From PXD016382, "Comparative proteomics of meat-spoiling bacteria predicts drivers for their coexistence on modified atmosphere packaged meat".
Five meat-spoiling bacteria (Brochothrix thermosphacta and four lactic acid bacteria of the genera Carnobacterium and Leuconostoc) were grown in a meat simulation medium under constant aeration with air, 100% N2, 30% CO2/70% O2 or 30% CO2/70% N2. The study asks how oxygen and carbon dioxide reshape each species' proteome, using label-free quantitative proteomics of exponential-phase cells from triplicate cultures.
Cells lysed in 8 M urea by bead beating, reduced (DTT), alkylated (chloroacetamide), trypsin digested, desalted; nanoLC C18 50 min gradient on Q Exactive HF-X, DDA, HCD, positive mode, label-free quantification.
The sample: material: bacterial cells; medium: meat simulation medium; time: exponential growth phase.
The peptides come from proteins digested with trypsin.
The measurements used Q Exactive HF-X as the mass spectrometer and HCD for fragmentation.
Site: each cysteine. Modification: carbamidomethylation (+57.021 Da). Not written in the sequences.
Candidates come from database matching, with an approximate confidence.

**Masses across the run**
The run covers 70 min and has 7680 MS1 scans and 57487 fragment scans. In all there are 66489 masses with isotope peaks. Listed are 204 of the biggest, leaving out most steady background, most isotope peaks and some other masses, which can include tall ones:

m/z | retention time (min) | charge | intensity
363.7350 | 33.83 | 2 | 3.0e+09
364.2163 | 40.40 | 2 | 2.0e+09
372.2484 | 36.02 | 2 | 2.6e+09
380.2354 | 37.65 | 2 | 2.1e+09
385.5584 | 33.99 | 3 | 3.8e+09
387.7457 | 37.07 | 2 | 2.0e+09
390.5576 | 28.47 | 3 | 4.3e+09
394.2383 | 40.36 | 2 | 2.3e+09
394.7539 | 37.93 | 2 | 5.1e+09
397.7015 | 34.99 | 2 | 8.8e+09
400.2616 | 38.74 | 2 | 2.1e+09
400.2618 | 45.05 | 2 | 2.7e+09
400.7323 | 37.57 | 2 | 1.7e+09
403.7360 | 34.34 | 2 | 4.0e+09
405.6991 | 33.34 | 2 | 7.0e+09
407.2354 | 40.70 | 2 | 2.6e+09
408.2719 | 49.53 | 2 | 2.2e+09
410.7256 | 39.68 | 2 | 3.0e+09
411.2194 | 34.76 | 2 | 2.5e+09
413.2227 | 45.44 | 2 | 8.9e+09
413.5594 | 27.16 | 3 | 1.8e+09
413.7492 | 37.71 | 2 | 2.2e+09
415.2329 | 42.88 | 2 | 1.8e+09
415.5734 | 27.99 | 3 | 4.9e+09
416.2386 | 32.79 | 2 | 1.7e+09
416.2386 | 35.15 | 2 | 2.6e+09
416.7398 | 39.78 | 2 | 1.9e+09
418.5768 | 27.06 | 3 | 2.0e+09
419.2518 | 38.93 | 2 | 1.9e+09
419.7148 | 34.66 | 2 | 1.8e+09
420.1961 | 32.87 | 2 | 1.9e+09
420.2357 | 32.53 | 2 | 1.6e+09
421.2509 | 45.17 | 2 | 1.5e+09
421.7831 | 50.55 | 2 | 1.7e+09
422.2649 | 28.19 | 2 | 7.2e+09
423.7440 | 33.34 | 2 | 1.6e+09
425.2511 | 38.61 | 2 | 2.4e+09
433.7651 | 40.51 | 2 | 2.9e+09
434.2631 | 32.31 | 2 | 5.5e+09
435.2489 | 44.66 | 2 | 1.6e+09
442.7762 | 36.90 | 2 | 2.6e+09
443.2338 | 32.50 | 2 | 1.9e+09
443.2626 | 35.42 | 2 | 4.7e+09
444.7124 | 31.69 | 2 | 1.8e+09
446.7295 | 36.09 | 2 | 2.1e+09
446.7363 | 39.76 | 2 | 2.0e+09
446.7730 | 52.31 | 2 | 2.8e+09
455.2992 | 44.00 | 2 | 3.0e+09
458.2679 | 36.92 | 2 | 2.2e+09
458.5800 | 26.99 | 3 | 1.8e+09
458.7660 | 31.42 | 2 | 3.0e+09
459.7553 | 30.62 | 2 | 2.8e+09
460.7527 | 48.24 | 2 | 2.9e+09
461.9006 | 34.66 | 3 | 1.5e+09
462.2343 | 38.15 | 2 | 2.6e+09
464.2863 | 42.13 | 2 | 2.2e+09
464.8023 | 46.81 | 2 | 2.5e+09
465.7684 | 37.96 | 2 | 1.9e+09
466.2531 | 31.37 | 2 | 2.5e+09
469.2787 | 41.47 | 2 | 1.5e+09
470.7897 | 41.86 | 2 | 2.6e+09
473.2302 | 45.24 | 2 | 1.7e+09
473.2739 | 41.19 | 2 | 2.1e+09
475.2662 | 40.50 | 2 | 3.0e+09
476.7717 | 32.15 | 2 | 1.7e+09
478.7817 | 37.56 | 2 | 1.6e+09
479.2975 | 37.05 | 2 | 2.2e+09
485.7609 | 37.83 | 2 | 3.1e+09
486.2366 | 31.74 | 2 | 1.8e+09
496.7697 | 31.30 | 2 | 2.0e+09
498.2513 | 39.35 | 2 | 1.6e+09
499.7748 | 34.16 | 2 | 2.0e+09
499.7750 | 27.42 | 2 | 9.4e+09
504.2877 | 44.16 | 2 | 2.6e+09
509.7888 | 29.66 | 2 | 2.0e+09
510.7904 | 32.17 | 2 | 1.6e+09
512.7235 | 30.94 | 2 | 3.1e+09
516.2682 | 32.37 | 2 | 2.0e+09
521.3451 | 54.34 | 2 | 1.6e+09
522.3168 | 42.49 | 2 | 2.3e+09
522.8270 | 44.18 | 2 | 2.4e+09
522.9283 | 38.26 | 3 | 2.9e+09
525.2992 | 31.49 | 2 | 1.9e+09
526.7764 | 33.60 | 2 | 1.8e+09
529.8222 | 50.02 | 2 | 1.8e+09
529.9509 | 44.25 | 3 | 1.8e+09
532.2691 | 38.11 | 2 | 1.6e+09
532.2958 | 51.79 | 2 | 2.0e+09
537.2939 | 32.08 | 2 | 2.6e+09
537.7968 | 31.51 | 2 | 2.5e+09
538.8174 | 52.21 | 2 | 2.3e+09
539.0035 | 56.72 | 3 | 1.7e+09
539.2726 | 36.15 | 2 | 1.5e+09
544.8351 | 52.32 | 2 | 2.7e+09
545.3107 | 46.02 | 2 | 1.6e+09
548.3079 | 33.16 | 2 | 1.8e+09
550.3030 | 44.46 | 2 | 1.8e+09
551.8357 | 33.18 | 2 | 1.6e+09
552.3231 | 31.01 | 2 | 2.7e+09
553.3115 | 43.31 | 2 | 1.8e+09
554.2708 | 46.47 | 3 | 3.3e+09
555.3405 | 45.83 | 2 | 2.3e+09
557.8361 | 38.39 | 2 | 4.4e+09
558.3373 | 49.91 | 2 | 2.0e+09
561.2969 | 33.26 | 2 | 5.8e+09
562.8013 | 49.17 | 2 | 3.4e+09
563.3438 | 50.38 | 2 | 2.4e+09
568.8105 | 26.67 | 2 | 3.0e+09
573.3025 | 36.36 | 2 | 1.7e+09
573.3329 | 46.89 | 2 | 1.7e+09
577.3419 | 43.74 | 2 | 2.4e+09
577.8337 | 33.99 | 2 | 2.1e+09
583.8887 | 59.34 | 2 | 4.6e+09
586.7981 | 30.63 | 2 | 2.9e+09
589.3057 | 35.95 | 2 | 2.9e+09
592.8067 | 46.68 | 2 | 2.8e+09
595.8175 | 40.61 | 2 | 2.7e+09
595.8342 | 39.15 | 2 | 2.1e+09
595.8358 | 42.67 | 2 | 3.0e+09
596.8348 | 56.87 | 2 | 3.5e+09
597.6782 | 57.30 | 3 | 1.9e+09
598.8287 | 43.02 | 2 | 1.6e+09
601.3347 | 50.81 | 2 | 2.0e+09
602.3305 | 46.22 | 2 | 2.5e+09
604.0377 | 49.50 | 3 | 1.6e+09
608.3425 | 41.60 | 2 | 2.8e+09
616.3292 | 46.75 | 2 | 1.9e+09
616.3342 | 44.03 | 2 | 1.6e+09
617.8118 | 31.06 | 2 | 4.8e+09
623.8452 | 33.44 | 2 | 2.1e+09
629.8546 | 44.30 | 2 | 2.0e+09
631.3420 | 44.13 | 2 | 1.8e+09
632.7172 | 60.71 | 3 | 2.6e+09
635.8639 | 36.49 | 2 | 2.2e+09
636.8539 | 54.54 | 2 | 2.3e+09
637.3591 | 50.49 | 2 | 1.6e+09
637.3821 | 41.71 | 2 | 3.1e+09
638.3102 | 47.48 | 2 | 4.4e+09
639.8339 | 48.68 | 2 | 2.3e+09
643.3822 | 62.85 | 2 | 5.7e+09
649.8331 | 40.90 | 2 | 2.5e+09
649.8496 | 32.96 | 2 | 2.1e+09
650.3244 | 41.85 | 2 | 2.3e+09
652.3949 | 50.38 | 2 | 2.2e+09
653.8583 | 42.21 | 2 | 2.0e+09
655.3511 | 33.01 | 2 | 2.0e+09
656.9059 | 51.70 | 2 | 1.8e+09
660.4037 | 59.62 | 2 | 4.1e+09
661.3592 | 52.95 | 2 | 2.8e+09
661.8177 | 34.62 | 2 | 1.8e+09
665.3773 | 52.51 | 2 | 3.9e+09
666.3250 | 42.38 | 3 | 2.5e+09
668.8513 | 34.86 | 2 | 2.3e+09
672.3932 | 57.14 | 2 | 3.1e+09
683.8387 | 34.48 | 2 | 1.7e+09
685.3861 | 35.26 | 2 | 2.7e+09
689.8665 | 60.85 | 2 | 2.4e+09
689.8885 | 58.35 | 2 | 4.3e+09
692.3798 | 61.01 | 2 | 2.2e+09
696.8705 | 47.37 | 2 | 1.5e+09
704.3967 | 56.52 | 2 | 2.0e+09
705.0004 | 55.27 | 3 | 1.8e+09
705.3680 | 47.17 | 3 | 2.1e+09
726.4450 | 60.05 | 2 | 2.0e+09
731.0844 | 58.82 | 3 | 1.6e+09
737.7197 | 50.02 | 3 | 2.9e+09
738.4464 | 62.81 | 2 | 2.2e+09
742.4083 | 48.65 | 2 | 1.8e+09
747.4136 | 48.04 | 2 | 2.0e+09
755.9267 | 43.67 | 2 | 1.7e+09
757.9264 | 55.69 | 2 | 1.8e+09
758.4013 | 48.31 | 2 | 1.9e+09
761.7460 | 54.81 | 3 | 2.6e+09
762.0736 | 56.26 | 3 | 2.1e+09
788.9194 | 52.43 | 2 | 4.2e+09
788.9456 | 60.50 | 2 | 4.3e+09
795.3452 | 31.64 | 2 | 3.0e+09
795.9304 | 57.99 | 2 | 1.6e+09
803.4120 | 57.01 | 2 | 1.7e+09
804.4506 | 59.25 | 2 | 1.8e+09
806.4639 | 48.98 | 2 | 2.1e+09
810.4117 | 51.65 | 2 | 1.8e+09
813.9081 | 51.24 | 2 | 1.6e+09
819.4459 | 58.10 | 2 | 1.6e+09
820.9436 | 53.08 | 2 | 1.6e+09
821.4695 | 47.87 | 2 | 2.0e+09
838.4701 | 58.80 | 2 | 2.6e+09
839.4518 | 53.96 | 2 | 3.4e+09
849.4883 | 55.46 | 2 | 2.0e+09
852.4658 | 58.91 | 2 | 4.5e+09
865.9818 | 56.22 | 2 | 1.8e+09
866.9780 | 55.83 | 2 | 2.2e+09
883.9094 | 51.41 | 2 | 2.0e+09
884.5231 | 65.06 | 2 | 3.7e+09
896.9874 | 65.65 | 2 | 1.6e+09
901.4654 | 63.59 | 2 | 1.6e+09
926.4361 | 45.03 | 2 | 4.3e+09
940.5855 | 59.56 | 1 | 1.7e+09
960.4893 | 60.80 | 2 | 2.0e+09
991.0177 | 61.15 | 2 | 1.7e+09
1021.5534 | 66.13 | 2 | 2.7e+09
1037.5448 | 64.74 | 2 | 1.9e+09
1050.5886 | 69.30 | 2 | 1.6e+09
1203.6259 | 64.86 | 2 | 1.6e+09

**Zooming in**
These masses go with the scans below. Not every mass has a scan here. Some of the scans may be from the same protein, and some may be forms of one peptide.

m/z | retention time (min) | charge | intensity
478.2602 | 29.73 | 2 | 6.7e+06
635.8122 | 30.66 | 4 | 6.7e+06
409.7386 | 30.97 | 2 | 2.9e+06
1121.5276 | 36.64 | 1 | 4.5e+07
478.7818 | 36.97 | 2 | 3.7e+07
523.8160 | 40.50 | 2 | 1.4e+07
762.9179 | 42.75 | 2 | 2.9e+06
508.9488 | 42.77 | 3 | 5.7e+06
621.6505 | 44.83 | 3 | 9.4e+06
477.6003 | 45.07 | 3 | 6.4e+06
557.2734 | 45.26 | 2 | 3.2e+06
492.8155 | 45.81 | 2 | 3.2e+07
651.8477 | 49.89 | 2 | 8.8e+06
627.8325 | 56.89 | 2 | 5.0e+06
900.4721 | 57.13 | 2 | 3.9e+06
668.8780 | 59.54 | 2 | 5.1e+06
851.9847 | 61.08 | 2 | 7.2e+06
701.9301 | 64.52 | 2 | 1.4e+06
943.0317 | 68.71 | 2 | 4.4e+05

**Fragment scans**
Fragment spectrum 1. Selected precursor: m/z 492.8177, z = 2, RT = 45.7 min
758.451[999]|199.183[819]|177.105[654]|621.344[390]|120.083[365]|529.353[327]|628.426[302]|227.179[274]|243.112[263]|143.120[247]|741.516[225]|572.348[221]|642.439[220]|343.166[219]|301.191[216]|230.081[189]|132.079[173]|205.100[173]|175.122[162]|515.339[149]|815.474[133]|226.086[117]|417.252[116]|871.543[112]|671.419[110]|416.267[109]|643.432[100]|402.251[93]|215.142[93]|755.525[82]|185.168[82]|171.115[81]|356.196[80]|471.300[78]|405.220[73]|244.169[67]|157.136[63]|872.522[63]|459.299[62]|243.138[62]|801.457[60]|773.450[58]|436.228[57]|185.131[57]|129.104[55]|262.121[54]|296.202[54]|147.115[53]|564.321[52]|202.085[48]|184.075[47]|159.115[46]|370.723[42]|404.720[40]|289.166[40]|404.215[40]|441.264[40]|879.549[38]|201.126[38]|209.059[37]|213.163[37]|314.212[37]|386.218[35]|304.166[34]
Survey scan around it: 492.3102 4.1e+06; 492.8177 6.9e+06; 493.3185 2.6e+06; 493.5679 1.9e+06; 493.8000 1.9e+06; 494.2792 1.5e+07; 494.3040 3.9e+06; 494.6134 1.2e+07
Peptide call: LLSVTGIGPK (99%)
Peak annotations:
758.451[999] [y(8)]|199.183[819] [a(2)]|177.105[654] [?]|621.344[390] [?]|120.083[365] [?]|529.353[327] [?]|628.426[302] [?]|227.179[274] [b(2)]|243.112[263] [?]|143.120[247] [?]|741.516[225] [?]|572.348[221] [y(6)]|642.439[220] [?]|343.166[219] [?]|301.191[216] [y(3)]|230.081[189] [?]|132.079[173] [?]|205.100[173] [?]|175.122[162] [?]|515.339[149] [?]|815.474[133] [?]|226.086[117] [?]|417.252[116] [?]|871.543[112] [y(9)]|671.419[110] [y(7)]|416.267[109] [?]|643.432[100] [?]|402.251[93] [?]|215.142[93] [?]|755.525[82] [?]|185.168[82] [?]|171.115[81] [?]|356.196[80] [?]|471.300[78] [y(5)]|405.220[73] [?]|244.169[67] [y(2)]|157.136[63] [?]|872.522[63] [?]|459.299[62] [?]|243.138[62] [?]|801.457[60] [?]|773.450[58] [?]|436.228[57] [?]|185.131[57] [?]|129.104[55] [y(1)-H2O]|262.121[54] [?]|296.202[54] [b(3)-H2O]|147.115[53] [y(1)]|564.321[52] [?]|202.085[48] [?]|184.075[47] [?]|159.115[46] [?]|370.723[42] [y(8)-H2O^2]|404.720[40] [?]|289.166[40] [?]|404.215[40] [?]|441.264[40] [?]|879.549[38] [?]|201.126[38] [?]|209.059[37] [?]|213.163[37] [?]|314.212[37] [b(3)]|386.218[35] [?]|304.166[34] [?]
Further peaks fit a co-eluting peptide: NQILLLNR (2+), giving y(1) (175.122), b(2) (243.112), y(2) (289.166), b(3) (356.196), y(3) (402.251), y(4) (515.339), y(5) (628.426)

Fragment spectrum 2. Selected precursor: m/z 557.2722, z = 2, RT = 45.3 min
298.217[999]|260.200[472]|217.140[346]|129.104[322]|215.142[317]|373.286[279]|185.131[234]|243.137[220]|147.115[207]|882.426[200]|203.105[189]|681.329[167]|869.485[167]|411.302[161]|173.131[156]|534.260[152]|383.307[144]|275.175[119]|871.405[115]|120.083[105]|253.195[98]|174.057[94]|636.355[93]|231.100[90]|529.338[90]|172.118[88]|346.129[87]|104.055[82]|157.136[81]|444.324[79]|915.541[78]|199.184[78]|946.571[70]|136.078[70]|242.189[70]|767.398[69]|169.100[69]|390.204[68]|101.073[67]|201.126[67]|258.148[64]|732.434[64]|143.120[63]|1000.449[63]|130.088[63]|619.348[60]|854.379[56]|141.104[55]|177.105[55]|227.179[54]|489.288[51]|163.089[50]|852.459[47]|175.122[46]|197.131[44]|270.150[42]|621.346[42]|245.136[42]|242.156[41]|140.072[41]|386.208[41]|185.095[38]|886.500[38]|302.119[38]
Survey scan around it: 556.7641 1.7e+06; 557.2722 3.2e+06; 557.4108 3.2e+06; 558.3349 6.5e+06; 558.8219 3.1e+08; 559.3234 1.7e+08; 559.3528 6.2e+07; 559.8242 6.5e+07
Peptide call: TEDMFNSLR selected as M+1 (55%)
Peak annotations:
298.217[999] [?]|260.200[472] [?]|217.140[346] [?]|129.104[322] [?]|215.142[317] [?]|373.286[279] [?]|185.131[234] [?]|243.137[220] [?]|147.115[207] [?]|882.426[200] [y(7)]|203.105[189] [a(2)]|681.329[167] [?]|869.485[167] [?]|411.302[161] [?]|173.131[156] [?]|534.260[152] [?]|383.307[144] [?]|275.175[119] [?]|871.405[115] [?]|120.083[105] [imm F]|253.195[98] [?]|174.057[94] [?]|636.355[93] [y(5)]|231.100[90] [b(2)]|529.338[90] [?]|172.118[88] [?]|346.129[87] [b(3)]|104.055[82] [imm M]|157.136[81] [?]|444.324[79] [?]|915.541[78] [?]|199.184[78] [?]|946.571[70] [?]|136.078[70] [?]|242.189[70] [?]|767.398[69] [y(6)]|169.100[69] [?]|390.204[68] [?]|101.073[67] [?]|201.126[67] [?]|258.148[64] [?]|732.434[64] [?]|143.120[63] [?]|1000.449[63] [?]|130.088[63] [?]|619.348[60] [?]|854.379[56] [?]|141.104[55] [?]|177.105[55] [?]|227.179[54] [?]|489.288[51] [y(4)]|163.089[50] [?]|852.459[47] [?]|175.122[46] [y(1)]|197.131[44] [?]|270.150[42] [?]|621.346[42] [?]|245.136[42] [?]|242.156[41] [?]|140.072[41] [?]|386.208[41] [?]|185.095[38] [?]|886.500[38] [?]|302.119[38] [?]

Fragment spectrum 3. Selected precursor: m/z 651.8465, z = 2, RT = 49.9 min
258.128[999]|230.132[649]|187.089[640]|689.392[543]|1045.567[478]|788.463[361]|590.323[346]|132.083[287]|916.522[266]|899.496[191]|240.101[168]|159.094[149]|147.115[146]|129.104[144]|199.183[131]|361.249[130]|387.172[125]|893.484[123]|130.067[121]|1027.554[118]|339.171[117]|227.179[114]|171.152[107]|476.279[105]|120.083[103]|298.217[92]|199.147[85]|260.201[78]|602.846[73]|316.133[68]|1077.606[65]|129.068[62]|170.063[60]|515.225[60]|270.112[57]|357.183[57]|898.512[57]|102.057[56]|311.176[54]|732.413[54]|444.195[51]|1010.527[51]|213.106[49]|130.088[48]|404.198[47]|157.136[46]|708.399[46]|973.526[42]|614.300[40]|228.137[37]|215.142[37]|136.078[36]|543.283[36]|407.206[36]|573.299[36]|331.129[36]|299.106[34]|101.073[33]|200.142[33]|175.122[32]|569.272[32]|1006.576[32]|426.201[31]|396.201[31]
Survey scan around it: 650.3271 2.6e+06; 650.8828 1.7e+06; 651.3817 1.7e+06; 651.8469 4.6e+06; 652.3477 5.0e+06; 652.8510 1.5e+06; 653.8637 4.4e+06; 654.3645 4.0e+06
Peptide call: AWEQVVNDTLK (99%)
Peak annotations:
258.128[999] [b(2)]|230.132[649] [a(2)]|187.089[640] [?]|689.392[543] [y(6)]|1045.567[478] [y(9)]|788.463[361] [y(7)]|590.323[346] [y(5)]|132.083[287] [?]|916.522[266] [y(8)]|899.496[191] [y(8)-NH3]|240.101[168] [?]|159.094[149] [imm W]|147.115[146] [y(1)]|129.104[144] [y(1)-H2O]|199.183[131] [?]|361.249[130] [y(3)]|387.172[125] [b(3)]|893.484[123] [?]|130.067[121] [?]|1027.554[118] [y(9)-H2O]|339.171[117] [EQV-H2O internal]|227.179[114] [?]|171.152[107] [VV-CO internal]|476.279[105] [y(4)]|120.083[103] [?]|298.217[92] [?]|199.147[85] [VV internal]|260.201[78] [y(2)]|602.846[73] [?]|316.133[68] [WE internal]|1077.606[65] [?]|129.068[62] [?]|170.063[60] [?]|515.225[60] [?]|270.112[57] [?]|357.183[57] [EQV internal]|898.512[57] [y(8)-H2O]|102.057[56] [imm E]|311.176[54] [?]|732.413[54] [?]|444.195[51] [WEQ internal]|1010.527[51] [?]|213.106[49] [?]|130.088[48] [y(1)-NH3]|404.198[47] [?]|157.136[46] [?]|708.399[46] [?]|973.526[42] [?]|614.300[40] [b(5)]|228.137[37] [QV internal]|215.142[37] [TL internal]|136.078[36] [?]|543.283[36] [?]|407.206[36] [?]|573.299[36] [y(5)-NH3]|331.129[36] [NDT internal]|299.106[34] [?]|101.073[33] [imm Q]|200.142[33] [QV-CO internal]|175.122[32] [?]|569.272[32] [?]|1006.576[32] [?]|426.201[31] [?]|396.201[31] [?]
Further peaks fit a co-eluting peptide: LIAIGGAPYSTLK (2+), giving b(2) (227.179), b(3) (298.217), y(6) (708.399), y(9) (893.484), y(10) (1006.576), y(11) (1077.606)

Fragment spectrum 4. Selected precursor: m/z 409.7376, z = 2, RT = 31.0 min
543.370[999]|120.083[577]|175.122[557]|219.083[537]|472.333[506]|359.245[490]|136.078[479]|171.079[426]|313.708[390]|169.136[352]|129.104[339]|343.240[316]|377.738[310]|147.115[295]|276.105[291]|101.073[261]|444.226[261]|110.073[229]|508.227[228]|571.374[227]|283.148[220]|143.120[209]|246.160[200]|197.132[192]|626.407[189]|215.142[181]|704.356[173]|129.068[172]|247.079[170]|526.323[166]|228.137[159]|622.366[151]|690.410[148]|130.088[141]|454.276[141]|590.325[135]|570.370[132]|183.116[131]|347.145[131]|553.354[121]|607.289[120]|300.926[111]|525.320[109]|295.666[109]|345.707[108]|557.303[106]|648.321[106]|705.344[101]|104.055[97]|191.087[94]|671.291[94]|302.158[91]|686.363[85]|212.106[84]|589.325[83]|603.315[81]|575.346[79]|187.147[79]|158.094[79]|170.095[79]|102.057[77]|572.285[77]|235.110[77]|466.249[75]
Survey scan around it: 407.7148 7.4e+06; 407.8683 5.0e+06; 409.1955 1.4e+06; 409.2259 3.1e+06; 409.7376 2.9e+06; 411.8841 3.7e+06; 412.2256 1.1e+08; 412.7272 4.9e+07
Peptide call: GAM[+15.9949]AIIAR (99%)
Peak annotations:
543.370[999] [y(5)]|120.083[577] [?]|175.122[557] [y(1)]|219.083[537] [?]|472.333[506] [y(4)]|359.245[490] [y(3)]|136.078[479] [?]|171.079[426] [?]|313.708[390] [y(6)-CH4SO^2]|169.136[352] [?]|129.104[339] [?]|343.240[316] [?]|377.738[310] [prec-CH4SO^2]|147.115[295] [?]|276.105[291] [b(3)]|101.073[261] [a(2)]|444.226[261] [?]|110.073[229] [?]|508.227[228] [?]|571.374[227] [?]|283.148[220] [?]|143.120[209] [?]|246.160[200] [y(2)]|197.132[192] [?]|626.407[189] [y(6)-CH4SO]|215.142[181] [?]|704.356[173] [?]|129.068[172] [b(2)]|247.079[170] [?]|526.323[166] [?]|228.137[159] [?]|622.366[151] [?]|690.410[148] [y(6)]|130.088[141] [?]|454.276[141] [?]|590.325[135] [?]|570.370[132] [?]|183.116[131] [?]|347.145[131] [b(4)]|553.354[121] [?]|607.289[120] [?]|300.926[111] [?]|525.320[109] [?]|295.666[109] [?]|345.707[108] [y(6)^2]|557.303[106] [?]|648.321[106] [?]|705.344[101] [?]|104.055[97] [imm M]|191.087[94] [?]|671.291[94] [?]|302.158[91] [?]|686.363[85] [?]|212.106[84] [b(3)-CH4SO]|589.325[83] [?]|603.315[81] [?]|575.346[79] [?]|187.147[79] [?]|158.094[79] [y(1)-NH3]|170.095[79] [?]|102.057[77] [?]|572.285[77] [?]|235.110[77] [?]|466.249[75] [?]

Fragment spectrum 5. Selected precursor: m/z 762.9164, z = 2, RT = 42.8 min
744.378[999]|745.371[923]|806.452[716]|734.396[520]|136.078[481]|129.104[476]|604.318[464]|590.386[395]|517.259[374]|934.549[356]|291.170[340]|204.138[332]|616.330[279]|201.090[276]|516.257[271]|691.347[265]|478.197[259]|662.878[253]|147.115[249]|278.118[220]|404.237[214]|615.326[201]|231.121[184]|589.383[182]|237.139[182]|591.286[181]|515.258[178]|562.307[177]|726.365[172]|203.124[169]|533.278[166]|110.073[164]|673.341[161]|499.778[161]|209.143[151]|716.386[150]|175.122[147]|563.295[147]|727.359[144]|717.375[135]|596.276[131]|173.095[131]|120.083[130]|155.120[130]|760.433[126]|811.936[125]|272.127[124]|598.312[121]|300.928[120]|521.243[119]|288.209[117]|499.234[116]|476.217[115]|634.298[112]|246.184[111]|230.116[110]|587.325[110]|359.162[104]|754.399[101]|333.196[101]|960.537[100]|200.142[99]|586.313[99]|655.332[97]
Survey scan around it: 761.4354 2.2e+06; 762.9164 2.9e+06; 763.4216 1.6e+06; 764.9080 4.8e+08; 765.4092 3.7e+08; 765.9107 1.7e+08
Peptide call: AEYNIKPTGFISGK (99%)
Peak annotations:
744.378[999] [?]|745.371[923] [?]|806.452[716] [y(8)]|734.396[520] [?]|136.078[481] [imm Y]|129.104[476] [y(1)-H2O]|604.318[464] [?]|590.386[395] [?]|517.259[374] [?]|934.549[356] [y(9)]|291.170[340] [y(3)]|204.138[332] [y(2)]|616.330[279] [?]|201.090[276] [b(2)]|516.257[271] [?]|691.347[265] [?]|478.197[259] [b(4)]|662.878[253] [y(12)^2]|147.115[249] [y(1)]|278.118[220] [?]|404.237[214] [?]|615.326[201] [?]|231.121[184] [?]|589.383[182] [?]|237.139[182] [?]|591.286[181] [b(5)]|515.258[178] [?]|562.307[177] [?]|726.365[172] [?]|203.124[169] [?]|533.278[166] [?]|110.073[164] [?]|673.341[161] [?]|499.778[161] [?]|209.143[151] [?]|716.386[150] [?]|175.122[147] [?]|563.295[147] [?]|727.359[144] [?]|717.375[135] [?]|596.276[131] [?]|173.095[131] [a(2)]|120.083[130] [imm F]|155.120[130] [?]|760.433[126] [?]|811.936[125] [?]|272.127[124] [?]|598.312[121] [?]|300.928[120] [?]|521.243[119] [?]|288.209[117] [?]|499.234[116] [?]|476.217[115] [?]|634.298[112] [?]|246.184[111] [?]|230.116[110] [?]|587.325[110] [?]|359.162[104] [?]|754.399[101] [prec-NH3^2]|333.196[101] [?]|960.537[100] [?]|200.142[99] [?]|586.313[99] [?]|655.332[97] [?]

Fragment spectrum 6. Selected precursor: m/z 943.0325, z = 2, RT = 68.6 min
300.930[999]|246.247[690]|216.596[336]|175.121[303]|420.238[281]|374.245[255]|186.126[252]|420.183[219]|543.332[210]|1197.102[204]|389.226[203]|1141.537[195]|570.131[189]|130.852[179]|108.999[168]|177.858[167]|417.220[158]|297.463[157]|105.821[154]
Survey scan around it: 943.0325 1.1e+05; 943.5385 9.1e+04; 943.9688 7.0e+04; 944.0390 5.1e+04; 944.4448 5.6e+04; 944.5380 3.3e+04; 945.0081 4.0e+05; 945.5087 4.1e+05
Peptide call: no reliable match

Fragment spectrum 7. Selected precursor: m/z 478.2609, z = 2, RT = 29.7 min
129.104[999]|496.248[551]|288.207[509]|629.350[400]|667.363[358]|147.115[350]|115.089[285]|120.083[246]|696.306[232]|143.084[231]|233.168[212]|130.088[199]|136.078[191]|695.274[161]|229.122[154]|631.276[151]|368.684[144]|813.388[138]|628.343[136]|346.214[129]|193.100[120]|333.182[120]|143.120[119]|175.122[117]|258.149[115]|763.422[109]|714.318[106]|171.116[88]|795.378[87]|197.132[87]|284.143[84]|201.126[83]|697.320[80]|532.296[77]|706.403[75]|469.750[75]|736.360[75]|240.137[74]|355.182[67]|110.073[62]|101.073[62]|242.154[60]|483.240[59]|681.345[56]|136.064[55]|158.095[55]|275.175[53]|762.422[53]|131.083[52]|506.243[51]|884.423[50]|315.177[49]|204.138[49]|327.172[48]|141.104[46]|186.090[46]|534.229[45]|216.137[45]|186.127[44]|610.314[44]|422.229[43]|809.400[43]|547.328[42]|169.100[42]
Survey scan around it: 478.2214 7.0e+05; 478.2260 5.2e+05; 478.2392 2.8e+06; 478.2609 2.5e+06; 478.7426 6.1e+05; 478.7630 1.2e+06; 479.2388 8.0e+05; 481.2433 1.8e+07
Peptide call: [-17.0265]-QSKPWAQK (99%)
Peak annotations:
129.104[999] [y(1)-H2O]|496.248[551] [?]|288.207[509] [?]|629.350[400] [y(5)]|667.363[358] [?]|147.115[350] [y(1)]|115.089[285] [?]|120.083[246] [?]|696.306[232] [?]|143.084[231] [?]|233.168[212] [?]|130.088[199] [y(1)-NH3]|136.078[191] [?]|695.274[161] [?]|229.122[154] [?]|631.276[151] [?]|368.684[144] [?]|813.388[138] [?]|628.343[136] [?]|346.214[129] [y(3)]|193.100[120] [?]|333.182[120] [?]|143.120[119] [?]|175.122[117] [?]|258.149[115] [y(2)-NH3]|763.422[109] [?]|714.318[106] [?]|171.116[88] [?]|795.378[87] [?]|197.132[87] [?]|284.143[84] [?]|201.126[83] [?]|697.320[80] [?]|532.296[77] [y(4)]|706.403[75] [?]|469.750[75] [prec-NH3^2]|736.360[75] [?]|240.137[74] [?]|355.182[67] [?]|110.073[62] [?]|101.073[62] [imm Q]|242.154[60] [?]|483.240[59] [?]|681.345[56] [b(6)]|136.064[55] [?]|158.095[55] [?]|275.175[53] [y(2)]|762.422[53] [?]|131.083[52] [?]|506.243[51] [?]|884.423[50] [?]|315.177[49] [y(5)^2]|204.138[49] [?]|327.172[48] [b(3)]|141.104[46] [?]|186.090[46] [?]|534.229[45] [?]|216.137[45] [?]|186.127[44] [?]|610.314[44] [?]|422.229[43] [?]|809.400[43] [b(7)]|547.328[42] [?]|169.100[42] [?]

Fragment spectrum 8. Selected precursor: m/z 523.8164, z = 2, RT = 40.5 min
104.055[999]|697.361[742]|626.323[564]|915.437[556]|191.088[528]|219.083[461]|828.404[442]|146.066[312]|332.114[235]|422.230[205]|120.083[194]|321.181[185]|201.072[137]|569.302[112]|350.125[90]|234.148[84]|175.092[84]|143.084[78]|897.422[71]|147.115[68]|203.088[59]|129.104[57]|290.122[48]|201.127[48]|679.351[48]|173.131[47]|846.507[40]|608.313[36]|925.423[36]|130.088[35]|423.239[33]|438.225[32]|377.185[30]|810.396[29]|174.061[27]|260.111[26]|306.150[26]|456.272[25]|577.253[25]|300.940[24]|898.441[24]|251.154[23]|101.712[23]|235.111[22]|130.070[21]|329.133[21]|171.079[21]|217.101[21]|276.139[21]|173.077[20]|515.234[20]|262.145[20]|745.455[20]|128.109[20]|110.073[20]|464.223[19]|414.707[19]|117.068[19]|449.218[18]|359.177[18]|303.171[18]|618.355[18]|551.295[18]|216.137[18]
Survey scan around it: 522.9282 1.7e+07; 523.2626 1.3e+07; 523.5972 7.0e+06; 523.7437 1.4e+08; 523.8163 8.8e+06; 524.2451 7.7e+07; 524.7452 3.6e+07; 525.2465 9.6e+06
Peptide call: VTTAEALITK (90%)
Peak annotations:
104.055[999] [?]|697.361[742] [?]|626.323[564] [?]|915.437[556] [?]|191.088[528] [?]|219.083[461] [?]|828.404[442] [?]|146.066[312] [?]|332.114[235] [?]|422.230[205] [?]|120.083[194] [?]|321.181[185] [?]|201.072[137] [?]|569.302[112] [?]|350.125[90] [?]|234.148[84] [?]|175.092[84] [?]|143.084[78] [?]|897.422[71] [?]|147.115[68] [y(1)]|203.088[59] [?]|129.104[57] [?]|290.122[48] [?]|201.127[48] [b(2)]|679.351[48] [?]|173.131[47] [a(2)]|846.507[40] [y(8)]|608.313[36] [?]|925.423[36] [?]|130.088[35] [y(1)-NH3]|423.239[33] [?]|438.225[32] [?]|377.185[30] [?]|810.396[29] [?]|174.061[27] [?]|260.111[26] [?]|306.150[26] [?]|456.272[25] [?]|577.253[25] [?]|300.940[24] [?]|898.441[24] [?]|251.154[23] [?]|101.712[23] [?]|235.111[22] [?]|130.070[21] [?]|329.133[21] [?]|171.079[21] [?]|217.101[21] [?]|276.139[21] [?]|173.077[20] [?]|515.234[20] [?]|262.145[20] [?]|745.455[20] [y(7)]|128.109[20] [?]|110.073[20] [?]|464.223[19] [?]|414.707[19] [?]|117.068[19] [?]|449.218[18] [?]|359.177[18] [?]|303.171[18] [?]|618.355[18] [?]|551.295[18] [?]|216.137[18] [?]

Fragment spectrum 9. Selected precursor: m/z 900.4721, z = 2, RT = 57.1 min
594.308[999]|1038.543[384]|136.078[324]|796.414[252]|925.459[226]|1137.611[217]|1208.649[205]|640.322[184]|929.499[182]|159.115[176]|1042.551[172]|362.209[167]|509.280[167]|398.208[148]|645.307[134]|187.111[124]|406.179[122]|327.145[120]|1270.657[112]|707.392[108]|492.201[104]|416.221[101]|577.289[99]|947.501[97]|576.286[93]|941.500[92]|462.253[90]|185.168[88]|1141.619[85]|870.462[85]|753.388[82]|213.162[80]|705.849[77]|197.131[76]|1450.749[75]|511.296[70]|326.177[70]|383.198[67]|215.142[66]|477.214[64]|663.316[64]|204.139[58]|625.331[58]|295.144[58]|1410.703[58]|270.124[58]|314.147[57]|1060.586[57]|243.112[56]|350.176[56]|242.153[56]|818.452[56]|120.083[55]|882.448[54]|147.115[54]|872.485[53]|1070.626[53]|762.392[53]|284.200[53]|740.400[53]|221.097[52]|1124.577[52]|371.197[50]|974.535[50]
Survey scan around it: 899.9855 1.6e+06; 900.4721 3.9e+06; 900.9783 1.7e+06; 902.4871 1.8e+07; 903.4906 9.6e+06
Peptide call: SVYGGQAVIEGVMFGTGK (90%)
Peak annotations:
594.308[999] [?]|1038.543[384] [y(10)]|136.078[324] [imm Y]|796.414[252] [y(8)]|925.459[226] [y(9)]|1137.611[217] [y(11)]|1208.649[205] [y(12)]|640.322[184] [y(6)]|929.499[182] [?]|159.115[176] [a(2)]|1042.551[172] [?]|362.209[167] [y(4)]|509.280[167] [y(5)]|398.208[148] [?]|645.307[134] [b(7)-H2O]|187.111[124] [b(2)]|406.179[122] [YGGQ internal]|327.145[120] [?]|1270.657[112] [?]|707.392[108] [?]|492.201[104] [?]|416.221[101] [?]|577.289[99] [?]|947.501[97] [?]|576.286[93] [?]|941.500[92] [?]|462.253[90] [?]|185.168[88] [?]|1141.619[85] [?]|870.462[85] [?]|753.388[82] [?]|213.162[80] [?]|705.849[77] [?]|197.131[76] [?]|1450.749[75] [y(15)]|511.296[70] [?]|326.177[70] [?]|383.198[67] [?]|215.142[66] [?]|477.214[64] [?]|663.316[64] [b(7)]|204.139[58] [y(2)]|625.331[58] [?]|295.144[58] [?]|1410.703[58] [?]|270.124[58] [?]|314.147[57] [?]|1060.586[57] [?]|243.112[56] [GGQ internal]|350.176[56] [b(3)]|242.153[56] [?]|818.452[56] [?]|120.083[55] [imm F]|882.448[54] [?]|147.115[54] [y(1)]|872.485[53] [?]|1070.626[53] [?]|762.392[53] [b(8)]|284.200[53] [AVI internal]|740.400[53] [?]|221.097[52] [?]|1124.577[52] [?]|371.197[50] [?]|974.535[50] [?]

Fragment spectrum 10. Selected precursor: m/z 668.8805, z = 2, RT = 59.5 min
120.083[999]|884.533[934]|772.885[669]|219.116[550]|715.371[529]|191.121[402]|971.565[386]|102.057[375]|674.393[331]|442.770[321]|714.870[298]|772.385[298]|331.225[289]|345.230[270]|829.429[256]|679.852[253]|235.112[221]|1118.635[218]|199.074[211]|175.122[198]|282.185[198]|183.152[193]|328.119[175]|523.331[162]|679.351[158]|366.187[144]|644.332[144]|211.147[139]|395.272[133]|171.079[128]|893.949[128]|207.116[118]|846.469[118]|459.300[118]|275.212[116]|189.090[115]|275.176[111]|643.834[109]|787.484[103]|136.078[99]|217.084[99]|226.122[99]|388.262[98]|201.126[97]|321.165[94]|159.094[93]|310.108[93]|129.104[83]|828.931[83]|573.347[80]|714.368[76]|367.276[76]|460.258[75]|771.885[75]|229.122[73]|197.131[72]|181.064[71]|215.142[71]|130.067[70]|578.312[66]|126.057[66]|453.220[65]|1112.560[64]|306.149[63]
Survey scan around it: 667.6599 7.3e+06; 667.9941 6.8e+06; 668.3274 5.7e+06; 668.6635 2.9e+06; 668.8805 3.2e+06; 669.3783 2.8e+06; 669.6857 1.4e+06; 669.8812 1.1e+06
Peptide call: FAFSPITIDGLR (90%)
Peak annotations:
120.083[999] [imm F]|884.533[934] [y(8)]|772.885[669] [?]|219.116[550] [b(2)]|715.371[529] [?]|191.121[402] [a(2)]|971.565[386] [y(9)]|102.057[375] [?]|674.393[331] [y(6)]|442.770[321] [y(8)^2]|714.870[298] [?]|772.385[298] [?]|331.225[289] [?]|345.230[270] [y(3)]|829.429[256] [?]|679.852[253] [?]|235.112[221] [?]|1118.635[218] [y(10)]|199.074[211] [?]|175.122[198] [y(1)]|282.185[198] [?]|183.152[193] [?]|328.119[175] [?]|523.331[162] [?]|679.351[158] [?]|366.187[144] [b(3)]|644.332[144] [?]|211.147[139] [?]|395.272[133] [?]|171.079[128] [?]|893.949[128] [?]|207.116[118] [?]|846.469[118] [?]|459.300[118] [?]|275.212[116] [?]|189.090[115] [?]|275.176[111] [?]|643.834[109] [?]|787.484[103] [y(7)]|136.078[99] [?]|217.084[99] [?]|226.122[99] [?]|388.262[98] [?]|201.126[97] [?]|321.165[94] [?]|159.094[93] [?]|310.108[93] [?]|129.104[83] [?]|828.931[83] [?]|573.347[80] [y(5)]|714.368[76] [?]|367.276[76] [?]|460.258[75] [y(4)]|771.885[75] [?]|229.122[73] [?]|197.131[72] [?]|181.064[71] [?]|215.142[71] [?]|130.067[70] [?]|578.312[66] [?]|126.057[66] [?]|453.220[65] [b(4)]|1112.560[64] [?]|306.149[63] [AFS internal]

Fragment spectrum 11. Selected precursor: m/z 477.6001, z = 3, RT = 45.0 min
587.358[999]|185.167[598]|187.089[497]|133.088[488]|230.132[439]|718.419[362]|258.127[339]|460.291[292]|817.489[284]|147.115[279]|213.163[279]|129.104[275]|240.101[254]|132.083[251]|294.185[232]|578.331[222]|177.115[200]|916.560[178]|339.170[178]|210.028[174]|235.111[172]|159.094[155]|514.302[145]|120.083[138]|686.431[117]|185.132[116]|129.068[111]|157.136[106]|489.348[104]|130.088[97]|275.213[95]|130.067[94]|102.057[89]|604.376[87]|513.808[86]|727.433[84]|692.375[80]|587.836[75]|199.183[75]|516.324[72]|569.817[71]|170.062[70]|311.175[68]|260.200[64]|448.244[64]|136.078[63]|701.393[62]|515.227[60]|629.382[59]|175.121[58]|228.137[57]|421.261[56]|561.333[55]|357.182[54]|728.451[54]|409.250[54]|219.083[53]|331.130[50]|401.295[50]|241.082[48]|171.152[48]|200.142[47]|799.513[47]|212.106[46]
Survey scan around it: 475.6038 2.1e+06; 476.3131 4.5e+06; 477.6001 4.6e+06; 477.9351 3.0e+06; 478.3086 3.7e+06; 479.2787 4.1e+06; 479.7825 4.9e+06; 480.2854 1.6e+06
Compared with scan 3, the neutral mass is about 128.10 Da heavier. Shared peaks include scan 3's b(2) and y(1). Moved by the same mass: that scan's y(3) to 489.348 (y(4) here), y(4) to 604.376 (y(5) here), y(5) to 718.419 (y(6) here), y(6) to 817.489 (y(7) here), y(7) to 916.560 (y(8) here).
Peptide call: AWEQVVNDTLKK (99%)
Peak annotations:
587.358[999] [?]|185.167[598] [?]|187.089[497] [?]|133.088[488] [?]|230.132[439] [a(2)]|718.419[362] [y(6)]|258.127[339] [b(2)]|460.291[292] [?]|817.489[284] [y(7)]|147.115[279] [y(1)]|213.163[279] [?]|129.104[275] [y(1)-H2O]|240.101[254] [?]|132.083[251] [?]|294.185[232] [?]|578.331[222] [y(10)-H2O^2]|177.115[200] [?]|916.560[178] [y(8)]|339.170[178] [EQV-H2O internal]|210.028[174] [?]|235.111[172] [?]|159.094[155] [imm W]|514.302[145] [y(9)-NH3^2]|120.083[138] [?]|686.431[117] [?]|185.132[116] [?]|129.068[111] [?]|157.136[106] [?]|489.348[104] [y(4)]|130.088[97] [y(1)-NH3]|275.213[95] [y(2)]|130.067[94] [?]|102.057[89] [imm E]|604.376[87] [y(5)]|513.808[86] [y(9)-H2O^2]|727.433[84] [?]|692.375[80] [?]|587.836[75] [?]|199.183[75] [?]|516.324[72] [?]|569.817[71] [?]|170.062[70] [?]|311.175[68] [?]|260.200[64] [?]|448.244[64] [?]|136.078[63] [?]|701.393[62] [y(6)-NH3]|515.227[60] [b(4)]|629.382[59] [?]|175.121[58] [?]|228.137[57] [?]|421.261[56] [?]|561.333[55] [?]|357.182[54] [EQV internal]|728.451[54] [?]|409.250[54] [y(7)^2]|219.083[53] [?]|331.130[50] [NDT internal]|401.295[50] [?]|241.082[48] [?]|171.152[48] [?]|200.142[47] [?]|799.513[47] [?]|212.106[46] [?]

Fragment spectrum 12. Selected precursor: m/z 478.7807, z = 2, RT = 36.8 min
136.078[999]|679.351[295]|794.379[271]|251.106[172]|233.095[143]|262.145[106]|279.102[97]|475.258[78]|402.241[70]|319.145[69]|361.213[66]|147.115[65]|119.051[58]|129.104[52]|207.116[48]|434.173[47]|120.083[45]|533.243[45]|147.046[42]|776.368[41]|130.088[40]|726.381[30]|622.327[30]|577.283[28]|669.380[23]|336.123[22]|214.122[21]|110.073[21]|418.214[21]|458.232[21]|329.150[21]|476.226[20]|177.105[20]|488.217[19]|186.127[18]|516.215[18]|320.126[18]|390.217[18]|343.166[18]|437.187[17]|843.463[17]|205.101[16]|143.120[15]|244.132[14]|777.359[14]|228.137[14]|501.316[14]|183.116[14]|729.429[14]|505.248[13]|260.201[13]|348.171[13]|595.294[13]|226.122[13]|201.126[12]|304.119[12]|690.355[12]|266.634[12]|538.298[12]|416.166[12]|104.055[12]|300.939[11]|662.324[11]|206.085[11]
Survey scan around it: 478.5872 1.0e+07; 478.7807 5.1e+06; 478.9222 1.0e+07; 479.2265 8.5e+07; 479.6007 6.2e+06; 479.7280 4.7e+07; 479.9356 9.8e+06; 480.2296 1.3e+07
Peptide call: INDLVPSAK (90%)
Peak annotations:
136.078[999] [?]|679.351[295] [?]|794.379[271] [?]|251.106[172] [?]|233.095[143] [?]|262.145[106] [?]|279.102[97] [?]|475.258[78] [?]|402.241[70] [y(4)]|319.145[69] [?]|361.213[66] [?]|147.115[65] [y(1)]|119.051[58] [?]|129.104[52] [y(1)-H2O]|207.116[48] [?]|434.173[47] [?]|120.083[45] [?]|533.243[45] [?]|147.046[42] [?]|776.368[41] [?]|130.088[40] [y(1)-NH3]|726.381[30] [?]|622.327[30] [?]|577.283[28] [?]|669.380[23] [?]|336.123[22] [?]|214.122[21] [?]|110.073[21] [?]|418.214[21] [?]|458.232[21] [?]|329.150[21] [?]|476.226[20] [?]|177.105[20] [?]|488.217[19] [?]|186.127[18] [?]|516.215[18] [?]|320.126[18] [?]|390.217[18] [?]|343.166[18] [b(3)]|437.187[17] [?]|843.463[17] [y(8)]|205.101[16] [?]|143.120[15] [?]|244.132[14] [?]|777.359[14] [?]|228.137[14] [b(2)]|501.316[14] [?]|183.116[14] [?]|729.429[14] [y(7)]|505.248[13] [?]|260.201[13] [?]|348.171[13] [?]|595.294[13] [?]|226.122[13] [?]|201.126[12] [y(2)-NH3]|304.119[12] [?]|690.355[12] [?]|266.634[12] [?]|538.298[12] [b(5)-NH3]|416.166[12] [?]|104.055[12] [?]|300.939[11] [?]|662.324[11] [?]|206.085[11] [?]
Further peaks fit a co-eluting peptide: YDGFNVDK (2+), giving y(2) (262.145), b(2) (279.102), b(3) (336.123), y(3) (361.213), y(4) (475.258), y(5) (622.327), y(6) (679.351), y(7) (794.379)

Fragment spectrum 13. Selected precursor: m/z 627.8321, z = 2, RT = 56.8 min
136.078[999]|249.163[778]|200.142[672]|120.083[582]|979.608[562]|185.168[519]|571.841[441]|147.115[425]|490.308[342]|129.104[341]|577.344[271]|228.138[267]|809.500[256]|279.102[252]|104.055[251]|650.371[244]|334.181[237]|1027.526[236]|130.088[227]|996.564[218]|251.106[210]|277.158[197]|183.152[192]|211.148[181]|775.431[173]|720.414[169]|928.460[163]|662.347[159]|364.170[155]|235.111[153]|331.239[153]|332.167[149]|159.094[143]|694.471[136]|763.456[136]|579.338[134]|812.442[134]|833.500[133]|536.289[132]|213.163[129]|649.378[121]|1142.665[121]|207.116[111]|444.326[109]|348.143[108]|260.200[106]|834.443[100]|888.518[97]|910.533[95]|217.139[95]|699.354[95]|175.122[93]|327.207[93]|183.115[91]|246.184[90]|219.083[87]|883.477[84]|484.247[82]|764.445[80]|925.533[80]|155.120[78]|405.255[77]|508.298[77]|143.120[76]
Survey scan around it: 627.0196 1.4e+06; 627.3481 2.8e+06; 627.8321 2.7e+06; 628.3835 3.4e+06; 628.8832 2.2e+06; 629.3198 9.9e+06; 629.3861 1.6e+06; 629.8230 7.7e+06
Peptide call: NIVAEMLSYSK (90%)
Peak annotations:
136.078[999] [imm Y]|249.163[778] [?]|200.142[672] [a(2)]|120.083[582] [?]|979.608[562] [?]|185.168[519] [?]|571.841[441] [?]|147.115[425] [y(1)]|490.308[342] [?]|129.104[341] [y(1)-H2O]|577.344[271] [?]|228.138[267] [b(2)]|809.500[256] [?]|279.102[252] [?]|104.055[251] [imm M]|650.371[244] [?]|334.181[237] [?]|1027.526[236] [y(9)]|130.088[227] [y(1)-NH3]|996.564[218] [?]|251.106[210] [?]|277.158[197] [?]|183.152[192] [?]|211.148[181] [?]|775.431[173] [?]|720.414[169] [?]|928.460[163] [y(8)]|662.347[159] [?]|364.170[155] [?]|235.111[153] [?]|331.239[153] [?]|332.167[149] [MLS internal]|159.094[143] [?]|694.471[136] [?]|763.456[136] [?]|579.338[134] [?]|812.442[134] [?]|833.500[133] [?]|536.289[132] [?]|213.163[129] [?]|649.378[121] [?]|1142.665[121] [?]|207.116[111] [?]|444.326[109] [?]|348.143[108] [?]|260.200[106] [?]|834.443[100] [?]|888.518[97] [?]|910.533[95] [?]|217.139[95] [?]|699.354[95] [?]|175.122[93] [?]|327.207[93] [b(3)]|183.115[91] [?]|246.184[90] [?]|219.083[87] [?]|883.477[84] [?]|484.247[82] [y(4)]|764.445[80] [?]|925.533[80] [?]|155.120[78] [?]|405.255[77] [?]|508.298[77] [?]|143.120[76] [?]

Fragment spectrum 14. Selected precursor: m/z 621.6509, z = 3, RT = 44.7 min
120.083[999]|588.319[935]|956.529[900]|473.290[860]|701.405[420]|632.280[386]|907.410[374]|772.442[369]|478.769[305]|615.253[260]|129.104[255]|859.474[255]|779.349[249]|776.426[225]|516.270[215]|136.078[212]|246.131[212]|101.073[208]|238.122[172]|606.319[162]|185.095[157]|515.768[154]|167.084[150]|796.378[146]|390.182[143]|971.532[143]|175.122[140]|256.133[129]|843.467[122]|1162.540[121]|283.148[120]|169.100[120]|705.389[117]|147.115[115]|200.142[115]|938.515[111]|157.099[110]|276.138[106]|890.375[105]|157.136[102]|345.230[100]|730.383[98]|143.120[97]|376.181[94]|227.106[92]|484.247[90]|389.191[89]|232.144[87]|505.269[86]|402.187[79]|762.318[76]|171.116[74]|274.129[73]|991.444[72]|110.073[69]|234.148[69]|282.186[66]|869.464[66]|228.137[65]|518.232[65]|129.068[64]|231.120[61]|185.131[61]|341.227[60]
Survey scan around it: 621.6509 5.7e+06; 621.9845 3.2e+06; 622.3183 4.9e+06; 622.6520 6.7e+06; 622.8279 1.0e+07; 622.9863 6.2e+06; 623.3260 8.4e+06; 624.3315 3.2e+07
Peptide call: KMEENFQPSAIDGAIGR (99%)
Peak annotations:
120.083[999] [imm F]|588.319[935] [y(6)]|956.529[900] [y(10)]|473.290[860] [y(5)]|701.405[420] [y(7)]|632.280[386] [b(5)]|907.410[374] [b(7)]|772.442[369] [y(8)]|478.769[305] [y(10)^2]|615.253[260] [b(5)-NH3]|129.104[255] [?]|859.474[255] [y(9)]|779.349[249] [b(6)]|776.426[225] [?]|516.270[215] [?]|136.078[212] [?]|246.131[212] [?]|101.073[208] [imm Q]|238.122[172] [PSA-H2O internal]|606.319[162] [?]|185.095[157] [PS internal]|515.768[154] [?]|167.084[150] [PS-H2O internal]|796.378[146] [?]|390.182[143] [b(6)^2]|971.532[143] [?]|175.122[140] [y(1)]|256.133[129] [PSA internal]|843.467[122] [?]|1162.540[121] [b(10)]|283.148[120] [?]|169.100[120] [?]|705.389[117] [?]|147.115[115] [?]|200.142[115] [?]|938.515[111] [y(10)-H2O]|157.099[110] [PS-CO internal]|276.138[106] [FQ internal]|890.375[105] [?]|157.136[102] [AI-CO internal]|345.230[100] [y(3)]|730.383[98] [?]|143.120[97] [IG-CO internal]|376.181[94] [?]|227.106[92] [?]|484.247[90] [PSAID internal]|389.191[89] [b(3)]|232.144[87] [y(2)]|505.269[86] [?]|402.187[79] [?]|762.318[76] [b(6)-NH3]|171.116[74] [IG internal]|274.129[73] [?]|991.444[72] [?]|110.073[69] [?]|234.148[69] [?]|282.186[66] [?]|869.464[66] [?]|228.137[65] [?]|518.232[65] [b(4)]|129.068[64] [GA internal]|231.120[61] [?]|185.131[61] [AI internal]|341.227[60] [?]

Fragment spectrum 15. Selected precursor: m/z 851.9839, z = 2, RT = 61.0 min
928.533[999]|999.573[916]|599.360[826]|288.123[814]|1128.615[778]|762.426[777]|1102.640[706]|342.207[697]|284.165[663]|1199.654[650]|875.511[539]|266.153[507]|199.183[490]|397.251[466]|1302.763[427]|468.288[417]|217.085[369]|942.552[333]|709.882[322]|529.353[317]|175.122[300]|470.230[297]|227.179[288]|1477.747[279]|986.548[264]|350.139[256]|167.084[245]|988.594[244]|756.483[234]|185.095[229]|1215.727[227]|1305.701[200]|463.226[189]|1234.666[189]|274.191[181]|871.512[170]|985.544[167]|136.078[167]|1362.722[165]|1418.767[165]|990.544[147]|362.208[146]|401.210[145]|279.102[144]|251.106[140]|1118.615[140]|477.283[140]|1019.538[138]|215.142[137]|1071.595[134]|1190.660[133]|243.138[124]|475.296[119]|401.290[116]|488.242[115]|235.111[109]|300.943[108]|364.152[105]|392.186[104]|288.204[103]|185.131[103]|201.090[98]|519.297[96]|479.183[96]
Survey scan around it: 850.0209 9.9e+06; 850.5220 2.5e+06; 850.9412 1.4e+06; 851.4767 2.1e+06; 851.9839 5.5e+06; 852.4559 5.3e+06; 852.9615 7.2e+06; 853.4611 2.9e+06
Peptide call: SEALSINLLYPVEVR (99%)
Peak annotations:
928.533[999] [?]|999.573[916] [?]|599.360[826] [y(5)]|288.123[814] [b(3)]|1128.615[778] [?]|762.426[777] [y(6)]|1102.640[706] [y(9)]|342.207[697] [?]|284.165[663] [?]|1199.654[650] [?]|875.511[539] [y(7)]|266.153[507] [?]|199.183[490] [?]|397.251[466] [?]|1302.763[427] [y(11)]|468.288[417] [?]|217.085[369] [b(2)]|942.552[333] [?]|709.882[322] [?]|529.353[317] [?]|175.122[300] [y(1)]|470.230[297] [b(5)-H2O]|227.179[288] [?]|1477.747[279] [?]|986.548[264] [?]|350.139[256] [?]|167.084[245] [?]|988.594[244] [y(8)]|756.483[234] [?]|185.095[229] [?]|1215.727[227] [y(10)]|1305.701[200] [?]|463.226[189] [?]|1234.666[189] [?]|274.191[181] [y(2)]|871.512[170] [?]|985.544[167] [?]|136.078[167] [imm Y]|1362.722[165] [?]|1418.767[165] [?]|990.544[147] [?]|362.208[146] [?]|401.210[145] [b(4)]|279.102[144] [?]|251.106[140] [?]|1118.615[140] [?]|477.283[140] [?]|1019.538[138] [?]|215.142[137] [?]|1071.595[134] [?]|1190.660[133] [?]|243.138[124] [?]|475.296[119] [?]|401.290[116] [?]|488.242[115] [b(5)]|235.111[109] [?]|300.943[108] [?]|364.152[105] [?]|392.186[104] [?]|288.204[103] [?]|185.131[103] [?]|201.090[98] [?]|519.297[96] [?]|479.183[96] [?]
Further peaks fit a co-eluting peptide: LLDYAEAGDNIGALLR (2+), giving b(2) (227.179), b(3) (342.207), y(3) (401.290), y(5) (529.353), y(7) (756.483), y(8) (871.512), y(9) (928.533), y(10) (999.573), y(11) (1128.615), y(12) (1199.654), y(13) (1362.722), y(14) (1477.747)

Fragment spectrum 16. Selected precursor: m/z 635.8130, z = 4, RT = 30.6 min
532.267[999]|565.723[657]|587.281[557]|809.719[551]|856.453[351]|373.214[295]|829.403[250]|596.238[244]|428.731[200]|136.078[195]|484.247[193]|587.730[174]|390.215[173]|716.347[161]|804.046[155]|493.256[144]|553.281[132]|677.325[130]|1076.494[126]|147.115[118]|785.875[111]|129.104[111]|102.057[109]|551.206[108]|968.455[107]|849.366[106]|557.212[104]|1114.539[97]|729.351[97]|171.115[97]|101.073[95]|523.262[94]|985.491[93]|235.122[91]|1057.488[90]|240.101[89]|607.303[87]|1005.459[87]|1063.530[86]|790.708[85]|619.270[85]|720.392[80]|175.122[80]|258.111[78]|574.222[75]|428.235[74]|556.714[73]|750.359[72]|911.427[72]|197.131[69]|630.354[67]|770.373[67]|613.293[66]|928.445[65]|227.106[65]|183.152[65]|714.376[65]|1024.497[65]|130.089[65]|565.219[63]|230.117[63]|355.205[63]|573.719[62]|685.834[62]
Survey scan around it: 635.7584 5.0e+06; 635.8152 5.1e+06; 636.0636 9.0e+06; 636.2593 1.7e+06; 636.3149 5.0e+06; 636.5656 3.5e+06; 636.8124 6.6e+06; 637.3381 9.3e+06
Peptide call: IGGQHLNYSAEQQEEPEKEPEK (99%)
Peak annotations:
532.267[999] [?]|565.723[657] [?]|587.281[557] [?]|809.719[551] [y(21)^3]|856.453[351] [y(7)]|373.214[295] [y(3)]|829.403[250] [y(14)^2]|596.238[244] [?]|428.731[200] [y(7)^2]|136.078[195] [imm Y]|484.247[193] [y(4)-H2O]|587.730[174] [?]|390.215[173] [?]|716.347[161] [?]|804.046[155] [?]|493.256[144] [b(5)]|553.281[132] [?]|677.325[130] [y(11)-NH3^2]|1076.494[126] [?]|147.115[118] [y(1)]|785.875[111] [y(13)^2]|129.104[111] [y(1)-H2O]|102.057[109] [imm E]|551.206[108] [?]|968.455[107] [?]|849.366[106] [?]|557.212[104] [?]|1114.539[97] [y(9)]|729.351[97] [?]|171.115[97] [b(2)]|101.073[95] [imm Q]|523.262[94] [?]|985.491[93] [y(8)]|235.122[91] [?]|1057.488[90] [?]|240.101[89] [?]|607.303[87] [?]|1005.459[87] [?]|1063.530[86] [?]|790.708[85] [y(20)^3]|619.270[85] [?]|720.392[80] [b(7)]|175.122[80] [?]|258.111[78] [?]|574.222[75] [?]|428.235[74] [?]|556.714[73] [?]|750.359[72] [y(12)^2]|911.427[72] [?]|197.131[69] [?]|630.354[67] [y(5)]|770.373[67] [?]|613.293[66] [y(10)-NH3^2]|928.445[65] [?]|227.106[65] [?]|183.152[65] [?]|714.376[65] [?]|1024.497[65] [b(10)-NH3]|130.089[65] [y(1)-NH3]|565.219[63] [?]|230.117[63] [?]|355.205[63] [y(3)-H2O]|573.719[62] [?]|685.834[62] [y(11)^2]

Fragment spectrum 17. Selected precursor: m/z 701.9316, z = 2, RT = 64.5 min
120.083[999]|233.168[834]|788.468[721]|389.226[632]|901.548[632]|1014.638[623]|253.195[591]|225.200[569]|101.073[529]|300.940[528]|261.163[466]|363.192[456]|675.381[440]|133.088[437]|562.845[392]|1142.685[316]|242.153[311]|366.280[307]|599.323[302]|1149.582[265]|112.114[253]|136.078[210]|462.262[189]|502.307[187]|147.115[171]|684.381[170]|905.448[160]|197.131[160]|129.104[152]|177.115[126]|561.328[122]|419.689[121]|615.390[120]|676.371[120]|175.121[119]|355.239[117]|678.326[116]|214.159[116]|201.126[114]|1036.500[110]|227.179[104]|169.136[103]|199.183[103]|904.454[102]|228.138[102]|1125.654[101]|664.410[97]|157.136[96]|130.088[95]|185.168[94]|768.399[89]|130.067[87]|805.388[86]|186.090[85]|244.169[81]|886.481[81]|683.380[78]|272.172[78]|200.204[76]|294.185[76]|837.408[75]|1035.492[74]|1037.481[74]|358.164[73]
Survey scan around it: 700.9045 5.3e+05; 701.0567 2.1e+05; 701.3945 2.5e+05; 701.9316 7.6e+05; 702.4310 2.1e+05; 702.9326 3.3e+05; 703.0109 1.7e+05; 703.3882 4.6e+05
Peptide call: FLQLLLNVVSEK (99%)
Peak annotations:
120.083[999] [imm F]|233.168[834] [a(2)]|788.468[721] [y(7)]|389.226[632] [b(3)]|901.548[632] [y(8)]|1014.638[623] [y(9)]|253.195[591] [?]|225.200[569] [?]|101.073[529] [imm Q]|300.940[528] [?]|261.163[466] [b(2)]|363.192[456] [y(3)]|675.381[440] [y(6)]|133.088[437] [?]|562.845[392] [y(10)-H2O^2]|1142.685[316] [y(10)]|242.153[311] [LQ internal]|366.280[307] [?]|599.323[302] [?]|1149.582[265] [?]|112.114[253] [?]|136.078[210] [?]|462.262[189] [y(4)]|502.307[187] [b(4)]|147.115[171] [y(1)]|684.381[170] [?]|905.448[160] [?]|197.131[160] [?]|129.104[152] [y(1)-H2O]|177.115[126] [?]|561.328[122] [y(5)]|419.689[121] [?]|615.390[120] [b(5)]|676.371[120] [?]|175.121[119] [?]|355.239[117] [LQL internal]|678.326[116] [?]|214.159[116] [LQ-CO internal]|201.126[114] [?]|1036.500[110] [?]|227.179[104] [LL internal]|169.136[103] [?]|199.183[103] [LL-CO internal]|904.454[102] [?]|228.138[102] [LN internal]|1125.654[101] [y(10)-NH3]|664.410[97] [?]|157.136[96] [?]|130.088[95] [y(1)-NH3]|185.168[94] [?]|768.399[89] [?]|130.067[87] [?]|805.388[86] [?]|186.090[85] [?]|244.169[81] [?]|886.481[81] [?]|683.380[78] [?]|272.172[78] [?]|200.204[76] [?]|294.185[76] [?]|837.408[75] [?]|1035.492[74] [?]|1037.481[74] [?]|358.164[73] [?]

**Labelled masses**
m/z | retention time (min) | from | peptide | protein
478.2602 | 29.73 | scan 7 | [-17.0265]-QSKPWAQK | DUF1385 domain-containing protein (A0A2X0RZM5)
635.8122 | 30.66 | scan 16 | IGGQHLNYSAEQQEEPEKEPEK | DUF1385 domain-containing protein (A0A2X0RZM5)
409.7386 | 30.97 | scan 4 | GAM[+15.9949]AIIAR | ruvA
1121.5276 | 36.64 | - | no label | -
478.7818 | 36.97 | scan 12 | INDLVPSAK | ruvA
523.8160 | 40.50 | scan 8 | VTTAEALITK | Type VII secretion system protein EssD-like domain-containing protein (A0A2X0RVZ4)
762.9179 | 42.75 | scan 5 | AEYNIKPTGFISGK | Type VII secretion system protein EssD-like domain-containing protein (A0A2X0RVZ4)
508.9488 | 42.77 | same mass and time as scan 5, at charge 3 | AEYNIKPTGFISGK | Type VII secretion system protein EssD-like domain-containing protein (A0A2X0RVZ4)
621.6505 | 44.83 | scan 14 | KMEENFQPSAIDGAIGR | Acetyltransferase (A0A291KJG0)
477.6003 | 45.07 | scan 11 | AWEQVVNDTLKK | Acetyltransferase (A0A291KJG0)
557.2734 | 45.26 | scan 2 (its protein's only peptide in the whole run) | TEDMFNSLR selected as M+1 (uncertain) | DUF5068 domain-containing protein (A0A291BX06), if the peptide is right (rests on one peptide)
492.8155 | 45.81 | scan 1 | LLSVTGIGPK | ruvA
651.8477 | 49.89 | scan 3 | AWEQVVNDTLK | Acetyltransferase (A0A291KJG0)
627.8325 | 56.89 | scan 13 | NIVAEMLSYSK | ROK family transcriptional regulator (A0A1D2LVJ1)
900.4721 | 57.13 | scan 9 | SVYGGQAVIEGVMFGTGK | DUF1385 domain-containing protein (A0A2X0RZM5)
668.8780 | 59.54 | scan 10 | FAFSPITIDGLR | ROK family transcriptional regulator (A0A1D2LVJ1)
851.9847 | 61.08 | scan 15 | SEALSINLLYPVEVR | Crp/Fnr family transcriptional regulator (A0A1D2L2V5)
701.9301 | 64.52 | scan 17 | FLQLLLNVVSEK | Crp/Fnr family transcriptional regulator (A0A1D2L2V5)
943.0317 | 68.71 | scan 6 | no label | -

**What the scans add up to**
- Scans 1, 4 and 12: 3 peptides of Holliday junction branch migration complex subunit RuvA (ruvA, A0A1D2L474). These scans cover residues 74-91 and 131-139 of its 196 residues.
- Scans 3, 11 and 14: 3 peptides of Acetyltransferase (CNY62_03100, A0A291KJG0). These scans cover residues 460-476 and 535-546 of its 599 residues.
- Scans 5 and 8: 2 peptides of Type VII secretion system protein EssD-like domain-containing protein (BTBSAS_10176, A0A2X0RVZ4). These scans cover residues 110-119 and 128-141 of its 237 residues.
- Scans 7, 9 and 16: 3 peptides of DUF1385 domain-containing protein (BTBSAS_100038, A0A2X0RZM5). These scans cover residues 6-23, 44-51 and 70-91 of its 325 residues.
- Scans 10 and 13: 2 peptides of ROK family transcriptional regulator (CNY62_12070, A0A1D2LVJ1). These scans cover residues 112-134 of its 328 residues.
- Scans 15 and 17: 2 peptides of Crp/Fnr family transcriptional regulator (CNY62_03415, A0A1D2L2V5). These scans cover residues 136-147 and 152-166 of its 239 residues.